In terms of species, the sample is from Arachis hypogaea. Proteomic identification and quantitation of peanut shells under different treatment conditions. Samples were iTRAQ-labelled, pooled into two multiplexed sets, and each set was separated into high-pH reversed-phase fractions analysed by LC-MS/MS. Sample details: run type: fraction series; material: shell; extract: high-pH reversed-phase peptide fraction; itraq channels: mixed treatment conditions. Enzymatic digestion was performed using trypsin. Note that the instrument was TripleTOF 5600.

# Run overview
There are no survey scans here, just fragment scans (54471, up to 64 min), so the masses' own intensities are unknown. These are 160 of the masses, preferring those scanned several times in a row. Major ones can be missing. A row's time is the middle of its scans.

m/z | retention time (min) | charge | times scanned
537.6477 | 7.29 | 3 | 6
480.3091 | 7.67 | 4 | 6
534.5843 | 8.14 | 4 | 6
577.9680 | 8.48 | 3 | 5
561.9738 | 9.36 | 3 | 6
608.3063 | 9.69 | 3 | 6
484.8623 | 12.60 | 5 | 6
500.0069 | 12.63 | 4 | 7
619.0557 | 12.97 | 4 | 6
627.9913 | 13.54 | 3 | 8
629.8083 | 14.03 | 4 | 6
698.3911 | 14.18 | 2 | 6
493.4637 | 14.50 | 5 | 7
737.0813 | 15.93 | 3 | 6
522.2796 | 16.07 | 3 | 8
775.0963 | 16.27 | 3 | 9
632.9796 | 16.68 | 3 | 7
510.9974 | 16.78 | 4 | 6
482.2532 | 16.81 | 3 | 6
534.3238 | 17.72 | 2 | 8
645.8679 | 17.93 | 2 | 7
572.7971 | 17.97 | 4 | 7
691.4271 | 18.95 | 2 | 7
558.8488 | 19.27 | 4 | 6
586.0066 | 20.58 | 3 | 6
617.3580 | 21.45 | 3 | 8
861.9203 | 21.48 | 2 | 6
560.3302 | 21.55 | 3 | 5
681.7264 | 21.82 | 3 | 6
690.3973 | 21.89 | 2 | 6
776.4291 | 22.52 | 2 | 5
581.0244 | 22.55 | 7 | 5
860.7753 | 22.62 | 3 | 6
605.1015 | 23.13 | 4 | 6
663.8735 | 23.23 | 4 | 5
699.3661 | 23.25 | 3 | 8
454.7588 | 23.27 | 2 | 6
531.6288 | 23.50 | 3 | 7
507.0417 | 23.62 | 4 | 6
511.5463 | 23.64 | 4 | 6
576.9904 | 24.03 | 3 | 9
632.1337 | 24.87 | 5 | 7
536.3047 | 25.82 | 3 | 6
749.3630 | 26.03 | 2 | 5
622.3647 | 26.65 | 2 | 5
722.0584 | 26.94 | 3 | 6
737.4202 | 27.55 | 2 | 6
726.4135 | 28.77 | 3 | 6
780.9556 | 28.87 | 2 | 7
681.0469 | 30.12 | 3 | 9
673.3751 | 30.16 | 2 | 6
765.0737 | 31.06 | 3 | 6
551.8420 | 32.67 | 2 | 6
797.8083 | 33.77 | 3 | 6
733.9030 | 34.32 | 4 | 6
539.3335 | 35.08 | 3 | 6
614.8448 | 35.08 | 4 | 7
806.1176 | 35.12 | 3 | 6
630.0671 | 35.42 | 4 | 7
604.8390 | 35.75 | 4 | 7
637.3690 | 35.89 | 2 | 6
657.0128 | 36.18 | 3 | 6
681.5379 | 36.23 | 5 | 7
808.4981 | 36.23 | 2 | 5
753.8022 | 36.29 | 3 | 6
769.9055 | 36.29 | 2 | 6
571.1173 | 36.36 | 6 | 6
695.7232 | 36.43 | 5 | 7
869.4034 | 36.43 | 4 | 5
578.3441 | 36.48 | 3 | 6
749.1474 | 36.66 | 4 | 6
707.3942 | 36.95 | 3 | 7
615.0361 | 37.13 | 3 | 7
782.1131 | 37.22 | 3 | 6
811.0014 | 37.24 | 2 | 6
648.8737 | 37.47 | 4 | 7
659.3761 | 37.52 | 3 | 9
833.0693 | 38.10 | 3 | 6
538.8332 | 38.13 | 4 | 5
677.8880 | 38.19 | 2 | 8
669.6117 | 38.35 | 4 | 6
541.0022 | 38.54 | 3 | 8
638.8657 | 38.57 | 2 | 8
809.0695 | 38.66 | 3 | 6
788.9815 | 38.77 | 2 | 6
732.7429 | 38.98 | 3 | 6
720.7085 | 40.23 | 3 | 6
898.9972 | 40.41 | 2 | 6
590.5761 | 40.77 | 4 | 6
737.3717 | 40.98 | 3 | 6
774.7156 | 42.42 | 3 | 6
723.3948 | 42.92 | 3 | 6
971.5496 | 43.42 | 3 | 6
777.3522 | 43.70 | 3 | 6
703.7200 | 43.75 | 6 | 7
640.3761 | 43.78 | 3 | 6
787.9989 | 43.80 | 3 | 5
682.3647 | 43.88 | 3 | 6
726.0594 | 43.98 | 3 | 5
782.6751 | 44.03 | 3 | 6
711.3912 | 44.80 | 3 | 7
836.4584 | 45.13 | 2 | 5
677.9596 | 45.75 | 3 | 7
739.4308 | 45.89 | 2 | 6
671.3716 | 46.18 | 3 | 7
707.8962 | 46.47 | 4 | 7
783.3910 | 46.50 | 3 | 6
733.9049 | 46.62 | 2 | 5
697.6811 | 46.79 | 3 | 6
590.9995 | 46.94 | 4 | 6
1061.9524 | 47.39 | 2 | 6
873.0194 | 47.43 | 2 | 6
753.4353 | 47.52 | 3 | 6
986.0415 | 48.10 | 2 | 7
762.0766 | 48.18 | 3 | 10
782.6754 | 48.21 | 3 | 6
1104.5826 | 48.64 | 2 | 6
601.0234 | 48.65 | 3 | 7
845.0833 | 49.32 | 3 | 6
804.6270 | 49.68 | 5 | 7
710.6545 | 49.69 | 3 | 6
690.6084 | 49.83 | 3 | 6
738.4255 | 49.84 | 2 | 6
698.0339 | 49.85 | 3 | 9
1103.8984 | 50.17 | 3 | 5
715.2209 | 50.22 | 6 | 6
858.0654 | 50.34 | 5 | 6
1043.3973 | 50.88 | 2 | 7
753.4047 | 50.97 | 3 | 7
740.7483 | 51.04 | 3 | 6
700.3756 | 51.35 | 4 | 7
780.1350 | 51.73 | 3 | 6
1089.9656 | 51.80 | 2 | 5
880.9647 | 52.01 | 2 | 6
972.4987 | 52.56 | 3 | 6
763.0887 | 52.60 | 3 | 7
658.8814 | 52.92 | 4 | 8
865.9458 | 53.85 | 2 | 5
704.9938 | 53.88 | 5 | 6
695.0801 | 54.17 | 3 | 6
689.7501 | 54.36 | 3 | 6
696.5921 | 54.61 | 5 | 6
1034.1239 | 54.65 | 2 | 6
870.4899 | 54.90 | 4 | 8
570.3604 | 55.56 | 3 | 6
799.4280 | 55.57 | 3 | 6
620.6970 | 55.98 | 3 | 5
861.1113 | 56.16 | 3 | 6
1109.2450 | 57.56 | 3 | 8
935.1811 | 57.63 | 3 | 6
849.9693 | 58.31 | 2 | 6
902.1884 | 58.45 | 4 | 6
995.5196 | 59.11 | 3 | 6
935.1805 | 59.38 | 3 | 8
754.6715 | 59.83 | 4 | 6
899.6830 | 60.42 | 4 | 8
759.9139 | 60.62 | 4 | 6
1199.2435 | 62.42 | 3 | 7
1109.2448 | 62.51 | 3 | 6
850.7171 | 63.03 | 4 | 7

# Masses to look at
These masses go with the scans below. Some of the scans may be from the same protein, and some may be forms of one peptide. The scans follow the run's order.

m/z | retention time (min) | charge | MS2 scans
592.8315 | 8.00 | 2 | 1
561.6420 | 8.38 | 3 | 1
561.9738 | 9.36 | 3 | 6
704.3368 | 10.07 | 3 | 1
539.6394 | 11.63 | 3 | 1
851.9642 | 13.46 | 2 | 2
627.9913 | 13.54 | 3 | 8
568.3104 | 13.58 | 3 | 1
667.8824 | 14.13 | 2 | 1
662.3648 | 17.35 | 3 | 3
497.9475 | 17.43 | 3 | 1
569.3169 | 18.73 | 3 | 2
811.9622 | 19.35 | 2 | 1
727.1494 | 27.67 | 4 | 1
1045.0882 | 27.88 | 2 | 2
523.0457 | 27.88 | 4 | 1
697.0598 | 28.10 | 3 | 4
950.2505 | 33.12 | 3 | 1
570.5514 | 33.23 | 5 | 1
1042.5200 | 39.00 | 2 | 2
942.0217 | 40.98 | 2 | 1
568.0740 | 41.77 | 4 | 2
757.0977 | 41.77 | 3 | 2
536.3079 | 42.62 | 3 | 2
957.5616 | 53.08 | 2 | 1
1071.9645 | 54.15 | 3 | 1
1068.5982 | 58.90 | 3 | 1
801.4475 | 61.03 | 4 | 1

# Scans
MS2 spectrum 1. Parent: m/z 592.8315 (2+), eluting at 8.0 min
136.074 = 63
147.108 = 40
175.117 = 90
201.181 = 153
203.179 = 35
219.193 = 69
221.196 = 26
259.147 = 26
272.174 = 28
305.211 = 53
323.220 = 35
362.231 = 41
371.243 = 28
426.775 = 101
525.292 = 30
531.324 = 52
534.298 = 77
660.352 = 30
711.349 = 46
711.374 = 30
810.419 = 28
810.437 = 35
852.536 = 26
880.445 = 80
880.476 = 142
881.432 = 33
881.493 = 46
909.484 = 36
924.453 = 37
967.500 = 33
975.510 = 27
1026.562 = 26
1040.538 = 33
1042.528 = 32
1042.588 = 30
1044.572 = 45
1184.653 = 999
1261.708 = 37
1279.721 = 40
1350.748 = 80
Peptide call: (itraq8)-GYEGVVTR [90%]
Peaks accounted for: prec 1184.653 | y_1 175.117 | immonium Y 136.074 | intact tag 305.211 | y_5 531.324 | a_6 881.493 | b_4 711.349 | b_1 362.231 | b_6 909.484 | b_5 810.437 | b_2 525.292 | y_6 660.352

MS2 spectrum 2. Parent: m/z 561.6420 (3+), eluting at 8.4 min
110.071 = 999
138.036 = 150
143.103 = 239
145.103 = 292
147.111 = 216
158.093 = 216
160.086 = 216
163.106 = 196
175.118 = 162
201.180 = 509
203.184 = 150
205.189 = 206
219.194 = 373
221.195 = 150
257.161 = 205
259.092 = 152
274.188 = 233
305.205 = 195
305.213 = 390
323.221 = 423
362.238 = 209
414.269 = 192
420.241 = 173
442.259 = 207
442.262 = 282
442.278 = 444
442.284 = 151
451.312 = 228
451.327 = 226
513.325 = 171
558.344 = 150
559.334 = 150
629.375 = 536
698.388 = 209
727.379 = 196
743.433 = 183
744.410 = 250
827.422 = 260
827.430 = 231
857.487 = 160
Peptide call: (itraq8)-HAQGEINAGINVR [99%]
Peaks accounted for: immonium H 110.071 | y_6 629.375 | b_1 442.278 | intact tag 305.213 | y_2 274.188 | b_5 827.430 | y_1-NH3 158.093 | b_4 698.388 | b_2²⁺ 257.161 | a_1 414.269 | y_8-NH3²⁺ 420.241 | y_1 175.118 | y_5 558.344

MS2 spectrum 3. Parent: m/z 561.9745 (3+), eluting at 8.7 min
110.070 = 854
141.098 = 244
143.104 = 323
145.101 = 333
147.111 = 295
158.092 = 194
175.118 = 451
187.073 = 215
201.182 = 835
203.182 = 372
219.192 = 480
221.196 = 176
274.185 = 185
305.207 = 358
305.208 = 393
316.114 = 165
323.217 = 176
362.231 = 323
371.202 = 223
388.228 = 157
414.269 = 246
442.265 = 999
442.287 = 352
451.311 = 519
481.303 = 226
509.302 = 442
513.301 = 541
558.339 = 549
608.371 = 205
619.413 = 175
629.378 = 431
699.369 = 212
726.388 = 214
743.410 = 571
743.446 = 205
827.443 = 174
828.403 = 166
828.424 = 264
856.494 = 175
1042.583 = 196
Against scan 2, the neutral mass is about 1.00 Da heavier. Recurring here: that scan's y_1, y_2, y_5 and y_6. Moved by the same mass: that scan's b_4 to 699.369, b_5 to 828.424.
Peptide call: (itraq8)-HAQ(deam)GEINAGINVR [95%]
Peaks accounted for: b_1 442.265 | immonium H 110.070 | y_7 743.410 | y_5 558.339 | b_2 513.301 | y_1 175.118 | y_6 629.378 | intact tag 305.208 | b_5 828.424 | a_1 414.269 | y_3-NH3 371.202 | y_7-NH3 726.388 | b_4 699.369 | y_10 1042.583 | y_1-NH3 158.092 | y_2 274.185 | y_8 856.494 | internal Q(deam)GE 316.114 | y_3 388.228

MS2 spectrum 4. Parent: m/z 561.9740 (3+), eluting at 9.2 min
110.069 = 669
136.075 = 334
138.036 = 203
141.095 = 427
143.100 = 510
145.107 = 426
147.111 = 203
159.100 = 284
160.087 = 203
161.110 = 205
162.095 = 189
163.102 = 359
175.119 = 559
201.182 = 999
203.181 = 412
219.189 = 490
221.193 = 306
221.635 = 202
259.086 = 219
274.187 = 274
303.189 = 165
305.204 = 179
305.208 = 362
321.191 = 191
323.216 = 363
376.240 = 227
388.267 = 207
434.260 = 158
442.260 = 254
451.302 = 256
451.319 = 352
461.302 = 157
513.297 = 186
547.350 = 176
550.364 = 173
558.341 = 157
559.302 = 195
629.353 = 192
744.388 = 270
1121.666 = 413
The same precursor as scan 3 and at about the same time. A modification may sit on another residue here, which would move the fragments between the two sites. Shared peaks include that scan's y_1, y_2 and y_5.
Peptide call: (itraq8)-HAQGEIN(deam)AGINVR [80%]; or (itraq8)-HAQGEINAGIN(deam)VR [5%]
The fragments leave the site open.
Peaks accounted for (best match): immonium H 110.069 | y_1 175.119 | y_2 274.187 | y_7 744.388 | b_1²⁺ 221.635 | b_3²⁺ 321.191 | y_5 558.341

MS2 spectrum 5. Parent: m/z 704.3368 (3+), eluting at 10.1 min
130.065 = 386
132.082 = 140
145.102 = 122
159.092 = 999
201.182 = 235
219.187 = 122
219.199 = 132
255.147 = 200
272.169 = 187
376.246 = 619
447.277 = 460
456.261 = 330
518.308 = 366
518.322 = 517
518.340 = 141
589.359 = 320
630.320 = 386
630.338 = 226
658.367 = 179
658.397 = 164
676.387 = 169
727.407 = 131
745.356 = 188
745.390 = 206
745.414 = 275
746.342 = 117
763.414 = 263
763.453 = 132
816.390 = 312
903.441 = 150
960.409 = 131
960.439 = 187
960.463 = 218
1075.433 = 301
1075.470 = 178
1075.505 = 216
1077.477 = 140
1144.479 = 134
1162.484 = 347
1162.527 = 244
Peptide call: (itraq8)-AAAASSWSN(deam)GSADSSPSPR [90%]
Peaks accounted for: immonium W 159.092 | b_1 376.246 | b_3 518.322 | y_6 630.320 | y_12 1162.484 | y_4 456.261 | b_4 589.359 | y_8 816.390 | b_6-H2O 745.414 | b_6 763.414 | y_2-NH3 255.147 | y_7 745.356 | y_10 960.439 | y_2 272.169 | y_11 1075.470 | b_5 676.387 | y_12-H2O 1144.479

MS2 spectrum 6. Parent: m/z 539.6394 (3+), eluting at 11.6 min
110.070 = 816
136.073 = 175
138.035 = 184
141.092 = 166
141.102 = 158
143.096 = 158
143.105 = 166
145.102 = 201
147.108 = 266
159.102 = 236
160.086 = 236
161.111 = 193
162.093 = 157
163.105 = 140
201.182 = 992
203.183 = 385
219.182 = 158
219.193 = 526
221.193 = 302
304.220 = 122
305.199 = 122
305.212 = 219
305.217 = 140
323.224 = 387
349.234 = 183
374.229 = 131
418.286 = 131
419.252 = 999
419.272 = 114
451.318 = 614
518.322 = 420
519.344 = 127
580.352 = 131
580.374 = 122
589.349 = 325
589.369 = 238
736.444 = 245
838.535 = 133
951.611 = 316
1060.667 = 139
Peptide call: (itraq8)-NVAFEATEK(itraq8) [99%]
Peaks accounted for: b_1 419.252 | y_1 451.318 | b_2 518.322 | b_4 736.444 | b_3 589.369 | intact tag 305.212 | y_2 580.352

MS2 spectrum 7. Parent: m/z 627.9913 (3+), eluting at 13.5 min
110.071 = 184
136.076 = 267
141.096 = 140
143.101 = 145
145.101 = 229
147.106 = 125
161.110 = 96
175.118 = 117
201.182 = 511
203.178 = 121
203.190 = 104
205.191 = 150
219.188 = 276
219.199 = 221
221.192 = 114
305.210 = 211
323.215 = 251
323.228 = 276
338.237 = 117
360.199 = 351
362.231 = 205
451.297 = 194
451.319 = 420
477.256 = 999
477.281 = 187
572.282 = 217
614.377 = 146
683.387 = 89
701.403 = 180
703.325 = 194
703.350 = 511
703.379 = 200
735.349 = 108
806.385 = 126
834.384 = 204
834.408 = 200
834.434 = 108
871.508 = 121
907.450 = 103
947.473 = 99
Peptide call: (itraq8)-GDPEMISM(ox)SYK(itraq8) [99%]
Peaks accounted for: b_2 477.256 | b_4 703.350 | y_1 451.319 | immonium Y 136.076 | intact tag 305.210 | b_1 362.231 | b_5 834.384 | y_3 701.403 | y_2 614.377 | b_6 947.473

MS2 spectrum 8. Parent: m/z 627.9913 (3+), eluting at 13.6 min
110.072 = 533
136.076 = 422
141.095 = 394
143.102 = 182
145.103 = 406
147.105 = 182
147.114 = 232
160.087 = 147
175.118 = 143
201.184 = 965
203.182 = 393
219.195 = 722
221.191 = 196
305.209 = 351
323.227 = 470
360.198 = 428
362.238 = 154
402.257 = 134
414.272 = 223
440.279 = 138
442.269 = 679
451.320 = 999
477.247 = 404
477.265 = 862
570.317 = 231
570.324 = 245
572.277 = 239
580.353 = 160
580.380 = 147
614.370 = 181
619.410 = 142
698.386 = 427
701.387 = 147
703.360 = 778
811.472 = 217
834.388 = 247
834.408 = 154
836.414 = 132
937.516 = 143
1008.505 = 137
Same precursor as scan 7 and at about the same time. The peaks in common include scan 7's b_1, b_2, b_4, b_5, y_1 and y_2.
Peptide call: (itraq8)-GDPEMISM(ox)SYK(itraq8) [98%]
Peaks accounted for: y_1 451.320 | b_2 477.265 | b_4 703.360 | immonium Y 136.076 | b_5 834.388 | y_2 614.370 | b_1 362.238

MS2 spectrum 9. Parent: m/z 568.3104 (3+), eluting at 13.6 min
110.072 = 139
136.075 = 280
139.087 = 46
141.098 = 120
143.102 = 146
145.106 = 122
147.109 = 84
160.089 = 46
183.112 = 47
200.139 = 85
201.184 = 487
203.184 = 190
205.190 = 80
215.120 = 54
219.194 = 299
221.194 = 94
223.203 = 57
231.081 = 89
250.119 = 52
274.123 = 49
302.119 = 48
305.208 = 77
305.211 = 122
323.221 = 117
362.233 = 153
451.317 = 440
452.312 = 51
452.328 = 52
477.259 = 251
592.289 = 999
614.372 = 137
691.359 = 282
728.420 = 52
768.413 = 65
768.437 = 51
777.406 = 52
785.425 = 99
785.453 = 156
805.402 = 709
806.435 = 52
Peptide call: (itraq8)-GN(deam)DVNLGNYK(itraq8) [99%]
Peaks accounted for: b_3 592.289 | b_5 805.402 | y_1 451.317 | b_4 691.359 | immonium Y 136.075 | b_2 477.259 | y_4 785.453 | b_1 362.233 | y_2 614.372 | intact tag 305.211 | y_4-NH3 768.413 | a_5 777.406 | y_3 728.420

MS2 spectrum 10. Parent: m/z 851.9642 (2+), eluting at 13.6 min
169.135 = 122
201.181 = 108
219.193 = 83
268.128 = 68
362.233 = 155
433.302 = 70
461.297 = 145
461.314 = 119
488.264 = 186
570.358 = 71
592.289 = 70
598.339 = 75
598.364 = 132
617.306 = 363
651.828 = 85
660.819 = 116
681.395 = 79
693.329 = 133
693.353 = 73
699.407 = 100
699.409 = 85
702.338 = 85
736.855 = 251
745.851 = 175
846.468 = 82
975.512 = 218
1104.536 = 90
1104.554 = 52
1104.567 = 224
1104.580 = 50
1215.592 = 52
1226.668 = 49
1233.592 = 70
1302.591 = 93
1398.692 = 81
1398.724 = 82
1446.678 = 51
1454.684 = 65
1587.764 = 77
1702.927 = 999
Peptide call: (itraq8)-GN(deam)DVNLGNYK(itraq8) [50%]; or another sequence or form [50%]
Peaks accounted for: prec 1702.927 | b_7 975.512 | b_1 362.233 | b_3 592.289 | y_8 1226.668

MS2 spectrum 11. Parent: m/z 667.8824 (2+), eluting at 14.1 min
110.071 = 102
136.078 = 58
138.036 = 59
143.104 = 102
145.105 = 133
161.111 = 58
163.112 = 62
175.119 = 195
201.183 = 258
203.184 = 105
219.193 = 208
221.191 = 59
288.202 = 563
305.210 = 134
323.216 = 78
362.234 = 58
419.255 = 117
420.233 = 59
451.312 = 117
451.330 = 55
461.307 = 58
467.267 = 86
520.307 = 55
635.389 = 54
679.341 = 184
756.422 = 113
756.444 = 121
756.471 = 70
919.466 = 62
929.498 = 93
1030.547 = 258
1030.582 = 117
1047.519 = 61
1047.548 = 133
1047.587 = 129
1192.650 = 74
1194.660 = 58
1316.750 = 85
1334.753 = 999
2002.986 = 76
Peptide call: (itraq8)-TGGIIEGDIR [90%]
Peaks accounted for: prec 1334.753 | y_2 288.202 | y_1 175.119 | intact tag 305.210 | b_8 1047.548 | y_9 929.498 | b_3 520.307

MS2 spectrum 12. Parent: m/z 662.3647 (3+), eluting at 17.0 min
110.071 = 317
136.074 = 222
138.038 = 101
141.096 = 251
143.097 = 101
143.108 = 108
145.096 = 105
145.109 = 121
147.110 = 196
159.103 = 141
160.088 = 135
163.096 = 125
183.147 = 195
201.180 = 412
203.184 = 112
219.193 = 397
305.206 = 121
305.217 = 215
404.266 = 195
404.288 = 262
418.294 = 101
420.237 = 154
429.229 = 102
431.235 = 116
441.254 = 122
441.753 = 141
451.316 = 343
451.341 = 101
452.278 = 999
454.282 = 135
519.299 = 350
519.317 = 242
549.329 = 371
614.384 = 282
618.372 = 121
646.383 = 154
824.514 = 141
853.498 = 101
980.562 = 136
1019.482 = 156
Peptide call: (itraq8)-VDVN(deam)GNDAAPLYK(itraq8) [70%]; or (itraq8)-VDVNGN(deam)DAAPLYK(itraq8) [25%]
The fragments leave the site open.
Peaks accounted for (best match): b_2 519.299 | y_1 451.316 | y_2 614.384 | b_1 404.288 | immonium Y 136.074 | b_7 1019.482 | y_4 824.514 | b_3 618.372

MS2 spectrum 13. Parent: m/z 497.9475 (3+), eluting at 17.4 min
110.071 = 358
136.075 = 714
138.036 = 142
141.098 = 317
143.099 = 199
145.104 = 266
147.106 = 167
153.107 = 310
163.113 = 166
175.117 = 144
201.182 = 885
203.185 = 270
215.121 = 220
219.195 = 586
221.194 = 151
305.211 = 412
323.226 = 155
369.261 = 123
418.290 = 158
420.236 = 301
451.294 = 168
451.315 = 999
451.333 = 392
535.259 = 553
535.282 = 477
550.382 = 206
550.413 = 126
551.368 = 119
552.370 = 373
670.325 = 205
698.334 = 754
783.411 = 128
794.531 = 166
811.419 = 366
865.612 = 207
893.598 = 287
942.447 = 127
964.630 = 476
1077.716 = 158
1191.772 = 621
Peptide call: (itraq8)-DDYLMVK(itraq8) [99%]
Peaks accounted for: y_1 451.315 | immonium Y 136.075 | b_2 535.259 | intact tag 305.211 | b_1 420.236 | y_2 550.382 | a_3 670.325 | b_5 942.447

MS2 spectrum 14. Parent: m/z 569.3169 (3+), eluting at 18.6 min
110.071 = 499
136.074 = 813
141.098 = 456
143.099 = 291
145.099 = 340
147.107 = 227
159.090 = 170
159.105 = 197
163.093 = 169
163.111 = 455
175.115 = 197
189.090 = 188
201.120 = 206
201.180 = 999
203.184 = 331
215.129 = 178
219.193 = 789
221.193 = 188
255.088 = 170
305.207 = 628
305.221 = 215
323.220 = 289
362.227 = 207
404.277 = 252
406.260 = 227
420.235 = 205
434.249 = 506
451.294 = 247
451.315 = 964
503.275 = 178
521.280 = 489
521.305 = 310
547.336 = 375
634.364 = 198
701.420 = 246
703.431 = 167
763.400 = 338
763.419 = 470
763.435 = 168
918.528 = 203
Peptide call: (itraq8)-TN(deam)LELESYK(itraq8) [98%]
Peaks accounted for: y_1 451.315 | immonium Y 136.074 | b_2 521.280 | b_4 763.419 | y_3 701.420 | b_1 406.260 | b_3 634.364 | b_2-H2O 503.275

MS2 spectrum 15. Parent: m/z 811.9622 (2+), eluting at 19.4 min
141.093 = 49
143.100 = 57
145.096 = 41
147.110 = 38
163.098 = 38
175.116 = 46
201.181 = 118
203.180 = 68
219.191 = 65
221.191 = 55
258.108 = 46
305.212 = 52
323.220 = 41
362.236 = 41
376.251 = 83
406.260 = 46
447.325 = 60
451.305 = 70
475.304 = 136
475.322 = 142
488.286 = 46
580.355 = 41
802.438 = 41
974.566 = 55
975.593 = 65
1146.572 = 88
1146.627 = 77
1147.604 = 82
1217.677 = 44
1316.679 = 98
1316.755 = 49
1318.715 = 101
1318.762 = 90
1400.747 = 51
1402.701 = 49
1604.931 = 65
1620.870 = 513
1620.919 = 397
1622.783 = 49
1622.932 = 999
Peptide call: (itraq8)-TTTTANIGLSLAR [60%]; or another sequence or form [40%]
Peaks accounted for: prec 1622.932 | intact tag 305.212 | y_1 175.116 | b_1 406.260 | y_12 1217.677 | a_3 580.355

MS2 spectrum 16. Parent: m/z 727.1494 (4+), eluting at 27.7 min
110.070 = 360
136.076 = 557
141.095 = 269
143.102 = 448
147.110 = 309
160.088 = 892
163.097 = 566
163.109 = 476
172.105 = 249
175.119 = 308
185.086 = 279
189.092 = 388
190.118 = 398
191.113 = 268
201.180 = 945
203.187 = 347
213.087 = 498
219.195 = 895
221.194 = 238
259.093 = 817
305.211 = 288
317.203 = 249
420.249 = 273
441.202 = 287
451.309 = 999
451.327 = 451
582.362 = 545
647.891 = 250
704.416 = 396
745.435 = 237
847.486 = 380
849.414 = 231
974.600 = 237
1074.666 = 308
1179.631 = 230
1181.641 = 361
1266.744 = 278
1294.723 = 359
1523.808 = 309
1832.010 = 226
Peptide call: (itraq8)-EK(itraq8)EEGIIPDPDIDTYMK(itraq8) [90%]
Peaks accounted for: immonium Y 136.076 | y_2 582.362 | y_1 451.327 | b_7²⁺ 704.416 | b_5 1181.641 | b_6 1294.723 | b_6²⁺ 647.891 | y_3 745.435 | b_11 1832.010

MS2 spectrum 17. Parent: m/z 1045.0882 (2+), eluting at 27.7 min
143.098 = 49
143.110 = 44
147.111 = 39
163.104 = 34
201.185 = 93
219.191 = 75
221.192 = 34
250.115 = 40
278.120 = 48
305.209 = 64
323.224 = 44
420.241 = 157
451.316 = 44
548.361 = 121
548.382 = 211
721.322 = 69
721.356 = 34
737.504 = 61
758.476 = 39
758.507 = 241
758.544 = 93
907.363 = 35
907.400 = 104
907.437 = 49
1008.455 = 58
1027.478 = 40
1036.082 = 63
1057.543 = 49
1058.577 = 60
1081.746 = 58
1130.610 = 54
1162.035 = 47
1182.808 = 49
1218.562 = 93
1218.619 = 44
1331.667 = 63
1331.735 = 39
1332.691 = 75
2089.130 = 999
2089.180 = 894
Peptide call: (itraq8)-N(deam)GEDADTPLLPLPK(itraq8) [99%]
Peaks accounted for: y_4 758.507 | b_1 420.241 | y_2 548.361 | b_6 907.400 | b_9 1218.562 | b_4 721.322 | b_10 1331.667 | prec-H2O²⁺ 1036.082 | b_7 1008.455 | y_7 1081.746 | y_1 451.316

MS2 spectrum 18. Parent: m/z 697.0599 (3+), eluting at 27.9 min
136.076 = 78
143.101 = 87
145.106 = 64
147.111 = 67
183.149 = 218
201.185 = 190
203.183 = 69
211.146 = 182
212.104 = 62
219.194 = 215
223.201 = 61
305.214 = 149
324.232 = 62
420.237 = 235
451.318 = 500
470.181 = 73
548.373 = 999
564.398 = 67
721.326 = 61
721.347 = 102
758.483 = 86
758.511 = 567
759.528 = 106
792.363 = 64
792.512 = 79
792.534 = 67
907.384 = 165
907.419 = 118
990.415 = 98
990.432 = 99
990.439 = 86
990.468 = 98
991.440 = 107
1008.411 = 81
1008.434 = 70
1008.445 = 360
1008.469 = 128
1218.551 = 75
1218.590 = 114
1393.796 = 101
Same neutral mass as scan 17, in a different charge state and at about the same time. Recurring here: scan 17's b_1, b_4, b_6, b_7, y_1, y_2 and y_4.
Peptide call: (itraq8)-N(deam)GEDADTPLLPLPK(itraq8) [99%]
Peaks accounted for: y_2 548.373 | y_4 758.511 | y_1 451.318 | b_7 1008.445 | b_1 420.237 | b_6 907.384 | intact tag 305.214 | b_9 1218.590 | b_7-H2O+i 991.440 | b_7-H2O 990.432 | b_5 792.363 | b_4 721.326

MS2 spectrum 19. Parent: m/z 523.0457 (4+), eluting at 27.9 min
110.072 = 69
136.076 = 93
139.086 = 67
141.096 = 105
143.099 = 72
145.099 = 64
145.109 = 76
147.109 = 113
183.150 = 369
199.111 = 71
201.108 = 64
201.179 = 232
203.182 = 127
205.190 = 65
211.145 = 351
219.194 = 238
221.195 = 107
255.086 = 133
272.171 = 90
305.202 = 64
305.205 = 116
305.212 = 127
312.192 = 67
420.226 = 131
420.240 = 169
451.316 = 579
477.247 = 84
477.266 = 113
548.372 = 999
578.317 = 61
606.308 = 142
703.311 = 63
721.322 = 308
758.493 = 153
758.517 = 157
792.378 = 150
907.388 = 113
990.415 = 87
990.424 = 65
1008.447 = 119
The same neutral mass as scan 18, in a different charge state and at about the same time. The peaks in common include that scan's b_1, b_4, b_5, b_6, b_7, y_1, y_2 and y_4.
Peptide call: (itraq8)-N(deam)GEDADTPLLPLPK(itraq8) [99%]
Peaks accounted for: y_2 548.372 | y_1 451.316 | internal PL-CO 183.150 | internal PL 211.145 | b_4 721.322 | b_1 420.240 | y_4 758.517 | b_5 792.378 | b_3 606.308 | intact tag 305.212 | b_7 1008.447 | b_6 907.388 | b_2 477.266 | internal TPL 312.192 | b_7-H2O 990.424 | b_4-H2O 703.311 | a_3 578.317

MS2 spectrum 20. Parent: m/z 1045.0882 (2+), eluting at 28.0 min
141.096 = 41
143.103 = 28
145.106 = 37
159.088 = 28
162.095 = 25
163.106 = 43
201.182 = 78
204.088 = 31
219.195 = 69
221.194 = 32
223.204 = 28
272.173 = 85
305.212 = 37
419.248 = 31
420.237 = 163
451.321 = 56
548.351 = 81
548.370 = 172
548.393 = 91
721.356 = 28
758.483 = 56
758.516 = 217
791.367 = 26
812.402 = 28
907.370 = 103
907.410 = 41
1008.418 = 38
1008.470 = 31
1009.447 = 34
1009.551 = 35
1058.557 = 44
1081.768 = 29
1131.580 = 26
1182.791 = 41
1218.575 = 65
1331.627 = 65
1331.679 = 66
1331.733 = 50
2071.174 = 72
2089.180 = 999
Same precursor as scan 17 and at about the same time. Recurring here: that scan's b_1, b_6, b_7, b_9, b_10, y_1, y_2 and y_4.
Peptide call: (itraq8)-N(deam)GEDADTPLLPLPK(itraq8) [80%]; or another sequence or form [20%]
Peaks accounted for: prec 2089.180 | y_4 758.516 | y_2 548.370 | b_1 420.237 | b_10 1331.679 | b_9 1218.575 | y_1 451.321 | b_6 907.410 | y_8 1182.791 | b_7 1008.470

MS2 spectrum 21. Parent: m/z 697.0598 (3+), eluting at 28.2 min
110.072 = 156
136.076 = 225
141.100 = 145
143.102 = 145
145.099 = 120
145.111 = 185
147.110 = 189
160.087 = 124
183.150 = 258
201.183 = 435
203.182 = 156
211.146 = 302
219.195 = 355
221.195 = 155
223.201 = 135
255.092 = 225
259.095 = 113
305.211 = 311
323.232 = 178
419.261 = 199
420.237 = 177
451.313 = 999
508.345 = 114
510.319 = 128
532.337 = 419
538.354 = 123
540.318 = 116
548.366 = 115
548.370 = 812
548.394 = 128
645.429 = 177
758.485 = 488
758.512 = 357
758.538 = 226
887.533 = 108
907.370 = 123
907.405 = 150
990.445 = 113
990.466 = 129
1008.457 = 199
Same precursor as scan 18 and at about the same time. Recurring here: scan 18's b_1, b_6, b_7, y_1, y_2 and y_4.
Peptide call: (itraq8)-N(deam)GEDADTPLLPLPK(itraq8) [75%]; or another sequence or form [25%]
Peaks accounted for: y_1 451.313 | y_2 548.370 | y_4 758.512 | intact tag 305.211 | b_7 1008.457 | b_1 420.237 | b_6 907.405 | b_7-H2O 990.445

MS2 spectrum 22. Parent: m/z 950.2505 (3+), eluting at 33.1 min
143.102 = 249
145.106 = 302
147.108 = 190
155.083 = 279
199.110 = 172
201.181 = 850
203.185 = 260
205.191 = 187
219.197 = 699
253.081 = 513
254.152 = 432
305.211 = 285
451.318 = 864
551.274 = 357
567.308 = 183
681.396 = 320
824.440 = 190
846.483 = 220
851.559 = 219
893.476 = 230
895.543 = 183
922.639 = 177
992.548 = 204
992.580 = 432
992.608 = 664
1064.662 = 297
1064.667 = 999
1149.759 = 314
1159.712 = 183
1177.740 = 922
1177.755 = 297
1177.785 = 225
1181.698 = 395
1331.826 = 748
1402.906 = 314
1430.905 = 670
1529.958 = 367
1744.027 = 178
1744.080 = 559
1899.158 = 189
Peptide call: (itraq8)-K(itraq8)NVNLPGVVVDLPTLTEK(itraq8) [99%]
Peaks accounted for: b_4 1064.667 | y_1 451.318 | b_7 1331.826 | b_8 1430.905 | b_11 1744.080 | internal PGV 254.152 | y_6 992.580 | b_9 1529.958 | y_3 681.396 | a_8 1402.906 | a_5 1149.759 | b_5 1177.755 | intact tag 305.211 | b_2 851.559 | y_5 895.543 | a_3 922.639

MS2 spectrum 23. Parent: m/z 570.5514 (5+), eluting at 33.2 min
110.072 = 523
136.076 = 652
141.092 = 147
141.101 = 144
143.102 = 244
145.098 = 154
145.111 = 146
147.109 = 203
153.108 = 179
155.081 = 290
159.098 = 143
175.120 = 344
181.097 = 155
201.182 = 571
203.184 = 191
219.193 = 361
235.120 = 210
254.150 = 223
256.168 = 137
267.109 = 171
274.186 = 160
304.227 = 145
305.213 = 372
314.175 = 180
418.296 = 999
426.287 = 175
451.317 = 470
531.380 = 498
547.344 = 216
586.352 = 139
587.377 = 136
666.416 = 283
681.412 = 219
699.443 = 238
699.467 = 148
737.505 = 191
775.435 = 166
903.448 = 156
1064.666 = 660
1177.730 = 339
The same neutral mass as scan 22, in a different charge state and at about the same time. Recurring here: that scan's b_4, b_5, y_1 and y_3.
Peptide call: (itraq8)-K(itraq8)NVNLPGVVVDLPTLTEK(itraq8) [90%]
Peaks accounted for: b_4 1064.666 | y_1 451.317 | intact tag 305.213 | b_5 1177.730 | b_7²⁺ 666.416 | internal PGV 254.150 | y_3 681.412 | b_1 737.505 | b_2²⁺ 426.287

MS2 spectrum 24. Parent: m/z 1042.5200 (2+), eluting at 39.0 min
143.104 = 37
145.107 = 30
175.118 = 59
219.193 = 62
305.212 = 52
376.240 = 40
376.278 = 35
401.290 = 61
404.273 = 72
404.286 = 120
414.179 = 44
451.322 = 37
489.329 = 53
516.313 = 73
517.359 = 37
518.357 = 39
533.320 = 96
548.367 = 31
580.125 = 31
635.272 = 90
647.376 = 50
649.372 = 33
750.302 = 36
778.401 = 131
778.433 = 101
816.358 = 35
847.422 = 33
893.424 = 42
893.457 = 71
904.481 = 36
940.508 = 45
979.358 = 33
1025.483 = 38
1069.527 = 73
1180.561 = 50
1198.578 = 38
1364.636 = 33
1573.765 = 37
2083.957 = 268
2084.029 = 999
Peptide call: (itraq8)-VENQEGVMN(deam)FDDILR [99%]
Peaks accounted for: prec 2084.029 | y_6 778.401 | b_1 404.286 | b_2 533.320 | y_4 516.313 | y_3 401.290 | y_1 175.118 | intact tag 305.212 | y_10 1180.561 | b_3 647.376 | y_7 893.424 | b_5 904.481

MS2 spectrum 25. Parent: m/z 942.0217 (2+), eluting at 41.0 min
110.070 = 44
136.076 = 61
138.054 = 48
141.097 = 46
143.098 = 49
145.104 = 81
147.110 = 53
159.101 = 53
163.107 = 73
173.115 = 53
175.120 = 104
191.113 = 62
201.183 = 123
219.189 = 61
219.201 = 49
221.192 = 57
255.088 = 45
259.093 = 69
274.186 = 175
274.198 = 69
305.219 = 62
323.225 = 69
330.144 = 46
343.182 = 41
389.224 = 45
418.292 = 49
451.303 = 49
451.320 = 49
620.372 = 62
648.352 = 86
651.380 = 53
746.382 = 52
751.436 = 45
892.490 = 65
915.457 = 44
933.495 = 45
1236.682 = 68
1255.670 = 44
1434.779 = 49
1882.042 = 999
Peptide call: (itraq8)-GSAQPFYQVLVDVR [90%]
Peaks accounted for: y_2 274.186 | y_1 175.120 | b_4 648.352 | b_6 892.490 | a_4 620.372 | immonium Y 136.076 | y_12 1434.779 | prec-NH3²⁺ 933.495

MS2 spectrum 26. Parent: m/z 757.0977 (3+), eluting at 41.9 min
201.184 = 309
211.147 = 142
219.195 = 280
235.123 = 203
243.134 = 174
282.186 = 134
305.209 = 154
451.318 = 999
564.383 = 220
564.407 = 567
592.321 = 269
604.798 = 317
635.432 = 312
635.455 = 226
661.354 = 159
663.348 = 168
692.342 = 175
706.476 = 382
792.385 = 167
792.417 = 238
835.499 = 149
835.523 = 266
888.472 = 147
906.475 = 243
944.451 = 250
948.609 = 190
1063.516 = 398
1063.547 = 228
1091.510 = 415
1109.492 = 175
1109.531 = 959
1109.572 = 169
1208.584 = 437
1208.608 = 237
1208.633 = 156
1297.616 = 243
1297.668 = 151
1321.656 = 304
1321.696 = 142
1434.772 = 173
Peptide call: (itraq8)-ATDAESTEVILEAALK(itraq8) [99%]
Peaks accounted for: y_1 451.318 | b_8 1109.531 | y_2 564.407 | b_9 1208.584 | b_8-H2O 1091.510 | y_4 706.476 | y_3 635.432 | b_3 592.321 | y_5 835.523 | b_5 792.417 | y_6 948.609 | internal LE 243.134 | b_11 1434.772 | b_4 663.348 | y_14-NH3²⁺ 888.472 | b_10 1321.696

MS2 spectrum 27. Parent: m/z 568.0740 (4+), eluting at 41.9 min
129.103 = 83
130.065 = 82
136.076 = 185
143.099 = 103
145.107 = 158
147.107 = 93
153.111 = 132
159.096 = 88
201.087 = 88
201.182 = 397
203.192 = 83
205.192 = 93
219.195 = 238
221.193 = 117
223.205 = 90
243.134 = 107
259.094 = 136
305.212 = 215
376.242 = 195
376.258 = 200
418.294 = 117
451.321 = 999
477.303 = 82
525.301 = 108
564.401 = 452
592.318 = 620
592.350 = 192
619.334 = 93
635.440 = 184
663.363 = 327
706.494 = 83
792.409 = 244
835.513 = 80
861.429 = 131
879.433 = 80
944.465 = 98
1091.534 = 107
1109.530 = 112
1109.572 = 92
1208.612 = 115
The same neutral mass as scan 26, in a different charge state and at about the same time. The peaks in common include scan 26's b_3, b_4, b_5, b_8, y_1, y_2, y_3 and y_5.
Peptide call: (itraq8)-ATDAESTEVILEAALK(itraq8) [99%]
Peaks accounted for: y_1 451.321 | b_3 592.318 | y_2 564.401 | b_4 663.363 | b_5 792.409 | intact tag 305.212 | b_1 376.242 | y_3 635.440 | b_6-H2O 861.429 | b_9 1208.612 | b_8 1109.530 | internal LE 243.134 | b_8-H2O 1091.534 | internal AE 201.087 | b_2 477.303 | b_6 879.433 | y_5 835.513

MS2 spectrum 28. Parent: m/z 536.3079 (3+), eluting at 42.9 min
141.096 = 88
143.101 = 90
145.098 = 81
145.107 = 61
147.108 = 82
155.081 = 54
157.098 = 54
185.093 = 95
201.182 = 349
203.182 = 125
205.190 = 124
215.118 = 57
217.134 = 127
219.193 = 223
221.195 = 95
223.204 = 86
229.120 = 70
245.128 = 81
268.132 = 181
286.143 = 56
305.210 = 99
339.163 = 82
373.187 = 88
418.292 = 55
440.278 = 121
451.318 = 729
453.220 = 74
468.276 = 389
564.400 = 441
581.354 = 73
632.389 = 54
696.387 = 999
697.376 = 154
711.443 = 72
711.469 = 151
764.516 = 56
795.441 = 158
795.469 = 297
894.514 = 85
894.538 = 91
Peptide call: (ac)-AATANPFQSILK(itraq8) [90%]
Peaks accounted for: y_1 451.318 | y_2 564.400 | b_3-H2O 268.132 | b_2 185.093 | internal PFQ 373.187 | b_4-H2O 339.163 | b_3 286.143 | y_4 764.516 | a_2 157.098

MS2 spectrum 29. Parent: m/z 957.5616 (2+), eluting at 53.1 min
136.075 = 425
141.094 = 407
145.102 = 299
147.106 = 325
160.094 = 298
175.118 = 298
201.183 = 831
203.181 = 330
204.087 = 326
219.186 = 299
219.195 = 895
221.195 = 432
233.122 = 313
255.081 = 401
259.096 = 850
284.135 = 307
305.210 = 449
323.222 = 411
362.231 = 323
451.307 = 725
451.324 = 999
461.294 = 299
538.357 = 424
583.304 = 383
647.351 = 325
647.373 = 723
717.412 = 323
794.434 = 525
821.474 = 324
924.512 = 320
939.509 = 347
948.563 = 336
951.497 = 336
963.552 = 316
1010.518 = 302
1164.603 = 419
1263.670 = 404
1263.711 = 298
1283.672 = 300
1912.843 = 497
Peptide call: (itraq8)-GVADFLQEVISK(itraq8) [99%]
Peaks accounted for: y_1 451.324 | b_4 647.373 | b_5 794.434 | intact tag 305.210 | y_2 538.357 | b_8 1164.603 | b_9 1263.670 | prec-H2O²⁺ 948.563 | b_1 362.231 | b_2 461.294

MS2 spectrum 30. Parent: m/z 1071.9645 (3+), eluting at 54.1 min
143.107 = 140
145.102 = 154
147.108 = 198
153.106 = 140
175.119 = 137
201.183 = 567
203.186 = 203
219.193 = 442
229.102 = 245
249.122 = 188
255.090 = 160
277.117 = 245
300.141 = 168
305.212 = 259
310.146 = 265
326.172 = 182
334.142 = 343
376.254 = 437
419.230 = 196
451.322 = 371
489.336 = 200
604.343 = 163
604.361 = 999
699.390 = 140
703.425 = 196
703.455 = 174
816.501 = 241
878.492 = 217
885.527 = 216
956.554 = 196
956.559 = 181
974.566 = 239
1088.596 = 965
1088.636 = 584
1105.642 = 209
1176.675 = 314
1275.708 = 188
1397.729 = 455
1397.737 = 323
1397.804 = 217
Peptide call: (itraq8)-ALDVLSAMAVPVELSDK(itraq8)DSLVK(itraq8) selected as M+1 [90%]
Peaks accounted for: b_3 604.361 | b_1 376.254 | y_1 451.322 | b_9 1176.675 | intact tag 305.212 | b_5 816.501 | b_7 974.566 | b_6-H2O 885.527 | b_8 1105.642 | b_2 489.336 | b_4 703.425 | b_10 1275.708 | internal PVE 326.172 | b_7-H2O 956.559

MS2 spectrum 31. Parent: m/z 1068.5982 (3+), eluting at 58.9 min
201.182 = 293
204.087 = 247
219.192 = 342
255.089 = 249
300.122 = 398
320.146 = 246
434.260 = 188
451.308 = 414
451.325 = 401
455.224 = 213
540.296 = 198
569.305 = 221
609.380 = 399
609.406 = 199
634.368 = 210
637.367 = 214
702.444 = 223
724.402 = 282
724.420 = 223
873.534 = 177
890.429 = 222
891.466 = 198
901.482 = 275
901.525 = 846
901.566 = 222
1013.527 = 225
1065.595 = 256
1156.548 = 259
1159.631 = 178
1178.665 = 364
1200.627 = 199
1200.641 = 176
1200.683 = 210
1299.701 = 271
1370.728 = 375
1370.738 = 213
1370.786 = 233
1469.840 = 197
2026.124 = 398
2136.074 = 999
Peptide call: (itraq8)-ELSGPLPSDVAVELTNVLNNLN(deam)GTK(itraq8) [98%]
Peaks accounted for: b_6 901.525 | y_1 451.325 | y_3 609.380 | b_17 2026.124 | y_8 1178.665 | b_10 1299.701 | y_7 1065.595 | y_4 724.420 | b_11 1370.738 | b_3 634.368 | b_12 1469.840 | b_1 434.260 | a_6 873.534 | b_9 1200.641

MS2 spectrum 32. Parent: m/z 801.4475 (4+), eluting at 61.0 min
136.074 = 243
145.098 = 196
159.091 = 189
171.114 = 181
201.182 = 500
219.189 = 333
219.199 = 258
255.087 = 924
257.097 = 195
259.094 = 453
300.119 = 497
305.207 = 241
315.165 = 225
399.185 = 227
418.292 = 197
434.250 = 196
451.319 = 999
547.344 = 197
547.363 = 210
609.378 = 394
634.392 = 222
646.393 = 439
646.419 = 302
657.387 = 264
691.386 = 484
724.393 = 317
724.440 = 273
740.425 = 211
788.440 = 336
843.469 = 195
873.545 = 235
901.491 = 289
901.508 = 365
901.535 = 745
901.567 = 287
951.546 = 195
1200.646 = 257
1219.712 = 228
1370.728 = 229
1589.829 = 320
Against scan 31, this peptide measures about 1.01 Da lighter. Shared peaks include scan 31's b_1, b_6, b_9, b_11, y_1 and y_3.
Peptide call: (itraq8)-ELSGPLPSDVAVELTNVLNNLNGTK(itraq8) [90%]
Peaks accounted for: y_1 451.319 | b_6 901.535 | internal PSD 300.119 | b_4 691.386 | y_3 609.378 | b_5 788.440 | b_9 1200.646 | b_11 1370.728 | internal PSDV 399.185 | internal TNV 315.165 | b_2 547.344 | b_1 434.250

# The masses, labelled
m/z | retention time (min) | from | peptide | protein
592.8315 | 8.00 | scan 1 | (itraq8)-GYEGVVTR | 60S ribosomal protein (A0A444XTM3)
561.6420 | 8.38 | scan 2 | (itraq8)-HAQGEINAGINVR | T-complex protein 1 subunit delta (A0A444ZUB2)
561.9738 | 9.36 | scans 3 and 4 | (itraq8)-HAQ(deam)GEINAGINVR | T-complex protein 1 subunit delta (A0A444ZUB2)
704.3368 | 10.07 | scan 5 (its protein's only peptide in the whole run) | (itraq8)-AAAASSWSN(deam)GSADSSPSPR | dynamin GTPase (A0A445C0J8) (rests on one peptide)
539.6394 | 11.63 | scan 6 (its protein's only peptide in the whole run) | (itraq8)-NVAFEATEK(itraq8) | RRM domain-containing protein (A0A444ZBX1) (rests on one peptide)
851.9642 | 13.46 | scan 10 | (itraq8)-GN(deam)DVNLGNYK(itraq8) (only a guess) | a variant or close relative of Glutathione peroxidase (A0A444ZYV6), if the peptide is right
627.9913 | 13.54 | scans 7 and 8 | (itraq8)-GDPEMISM(ox)SYK(itraq8) | Pyruvate kinase (A0A445D3V5)
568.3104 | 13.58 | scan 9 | (itraq8)-GN(deam)DVNLGNYK(itraq8) | a variant or close relative of Glutathione peroxidase (A0A444ZYV6)
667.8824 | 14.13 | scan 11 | (itraq8)-TGGIIEGDIR | ABC transporter domain-containing protein (A0A445AZ12)
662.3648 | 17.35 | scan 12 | (itraq8)-VDVN(deam)GNDAAPLYK(itraq8) (site uncertain) | Glutathione peroxidase (A0A444ZYV6)
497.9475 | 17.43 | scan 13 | (itraq8)-DDYLMVK(itraq8) | 60S ribosomal protein (A0A444XTM3)
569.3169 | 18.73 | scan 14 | (itraq8)-TN(deam)LELESYK(itraq8) | AAA+ ATPase domain-containing protein (A0A444YJW3)
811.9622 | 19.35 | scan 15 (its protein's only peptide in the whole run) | (itraq8)-TTTTANIGLSLAR (uncertain) | CobQ/CobB/MinD/ParA nucleotide binding domain-containing protein (A0A445CYT4), if the peptide is right (rests on one peptide)
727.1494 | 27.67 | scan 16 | (itraq8)-EK(itraq8)EEGIIPDPDIDTYMK(itraq8) | ABC transporter domain-containing protein (A0A445AZ12)
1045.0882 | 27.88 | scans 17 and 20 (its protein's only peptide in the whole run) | (itraq8)-N(deam)GEDADTPLLPLPK(itraq8) | Beta-glucosidase (A0A445B1N9) (rests on one peptide)
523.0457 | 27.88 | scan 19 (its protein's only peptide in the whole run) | (itraq8)-N(deam)GEDADTPLLPLPK(itraq8) | Beta-glucosidase (A0A445B1N9) (rests on one peptide)
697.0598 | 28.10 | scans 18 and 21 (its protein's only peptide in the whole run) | (itraq8)-N(deam)GEDADTPLLPLPK(itraq8) | Beta-glucosidase (A0A445B1N9) (rests on one peptide)
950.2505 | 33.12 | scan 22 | (itraq8)-K(itraq8)NVNLPGVVVDLPTLTEK(itraq8) | Pyruvate kinase (A0A445D3V5)
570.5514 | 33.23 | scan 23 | (itraq8)-K(itraq8)NVNLPGVVVDLPTLTEK(itraq8) | Pyruvate kinase (A0A445D3V5)
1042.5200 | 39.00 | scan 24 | (itraq8)-VENQEGVMN(deam)FDDILR | Pyruvate kinase (A0A445D3V5)
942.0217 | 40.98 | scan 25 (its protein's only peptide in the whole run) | (itraq8)-GSAQPFYQVLVDVR | Hemimethylated DNA-binding domain-containing protein (A0A445AHK4) (rests on one peptide)
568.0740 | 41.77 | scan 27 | (itraq8)-ATDAESTEVILEAALK(itraq8) | Pyruvate kinase (A0A445D3V5)
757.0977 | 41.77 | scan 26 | (itraq8)-ATDAESTEVILEAALK(itraq8) | Pyruvate kinase (A0A445D3V5)
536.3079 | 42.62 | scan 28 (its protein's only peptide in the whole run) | (ac)-AATANPFQSILK(itraq8) | Aconitate hydratase (A0A444WUR2) (rests on one peptide)
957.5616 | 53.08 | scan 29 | (itraq8)-GVADFLQEVISK(itraq8) | ABC transporter domain-containing protein (A0A445AZ12)
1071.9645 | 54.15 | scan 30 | (itraq8)-ALDVLSAMAVPVELSDK(itraq8)DSLVK(itraq8) selected as M+1 | T-complex protein 1 subunit delta (A0A444ZUB2)
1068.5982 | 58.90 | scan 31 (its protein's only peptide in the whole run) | (itraq8)-ELSGPLPSDVAVELTNVLNNLN(deam)GTK(itraq8) | Calcium homeostasis endoplasmic reticulum protein (A0A444XY72) (rests on one peptide)
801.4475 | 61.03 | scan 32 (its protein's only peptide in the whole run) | (itraq8)-ELSGPLPSDVAVELTNVLNNLNGTK(itraq8) | Calcium homeostasis endoplasmic reticulum protein (A0A444XY72) (rests on one peptide)

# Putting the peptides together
- Scans 1 and 13: 2 peptides of 60S ribosomal protein (Ahy_B09g099332, A0A444XTM3). These scans cover residues 228-235 and 323-329 of its 389 residues.
- Scans 2, 3, 4 and 30: 2 peptides of T-complex protein 1 subunit delta (Ahy_B03g062418, A0A444ZUB2). These scans cover residues 138-159 and 479-491 of its 534 residues.
- Scans 7, 8, 22, 23, 24, 26 and 27: 4 peptides of Pyruvate kinase (Ahy_A05g023588, A0A445D3V5). These scans cover residues 119-129, 176-193, 241-255 and 463-478 of its 510 residues.
- Scans 9 and 12: 2 peptides of Glutathione peroxidase (Ahy_B03g064099, A0A444ZYV6) or of its close relatives. Scan 10 may belong here too.
- Scans 11, 16 and 29: 3 peptides of ABC transporter domain-containing protein (Ahy_B01g056447, A0A445AZ12). These scans cover residues 289-305, 447-458 and 913-922 of its 1450 residues.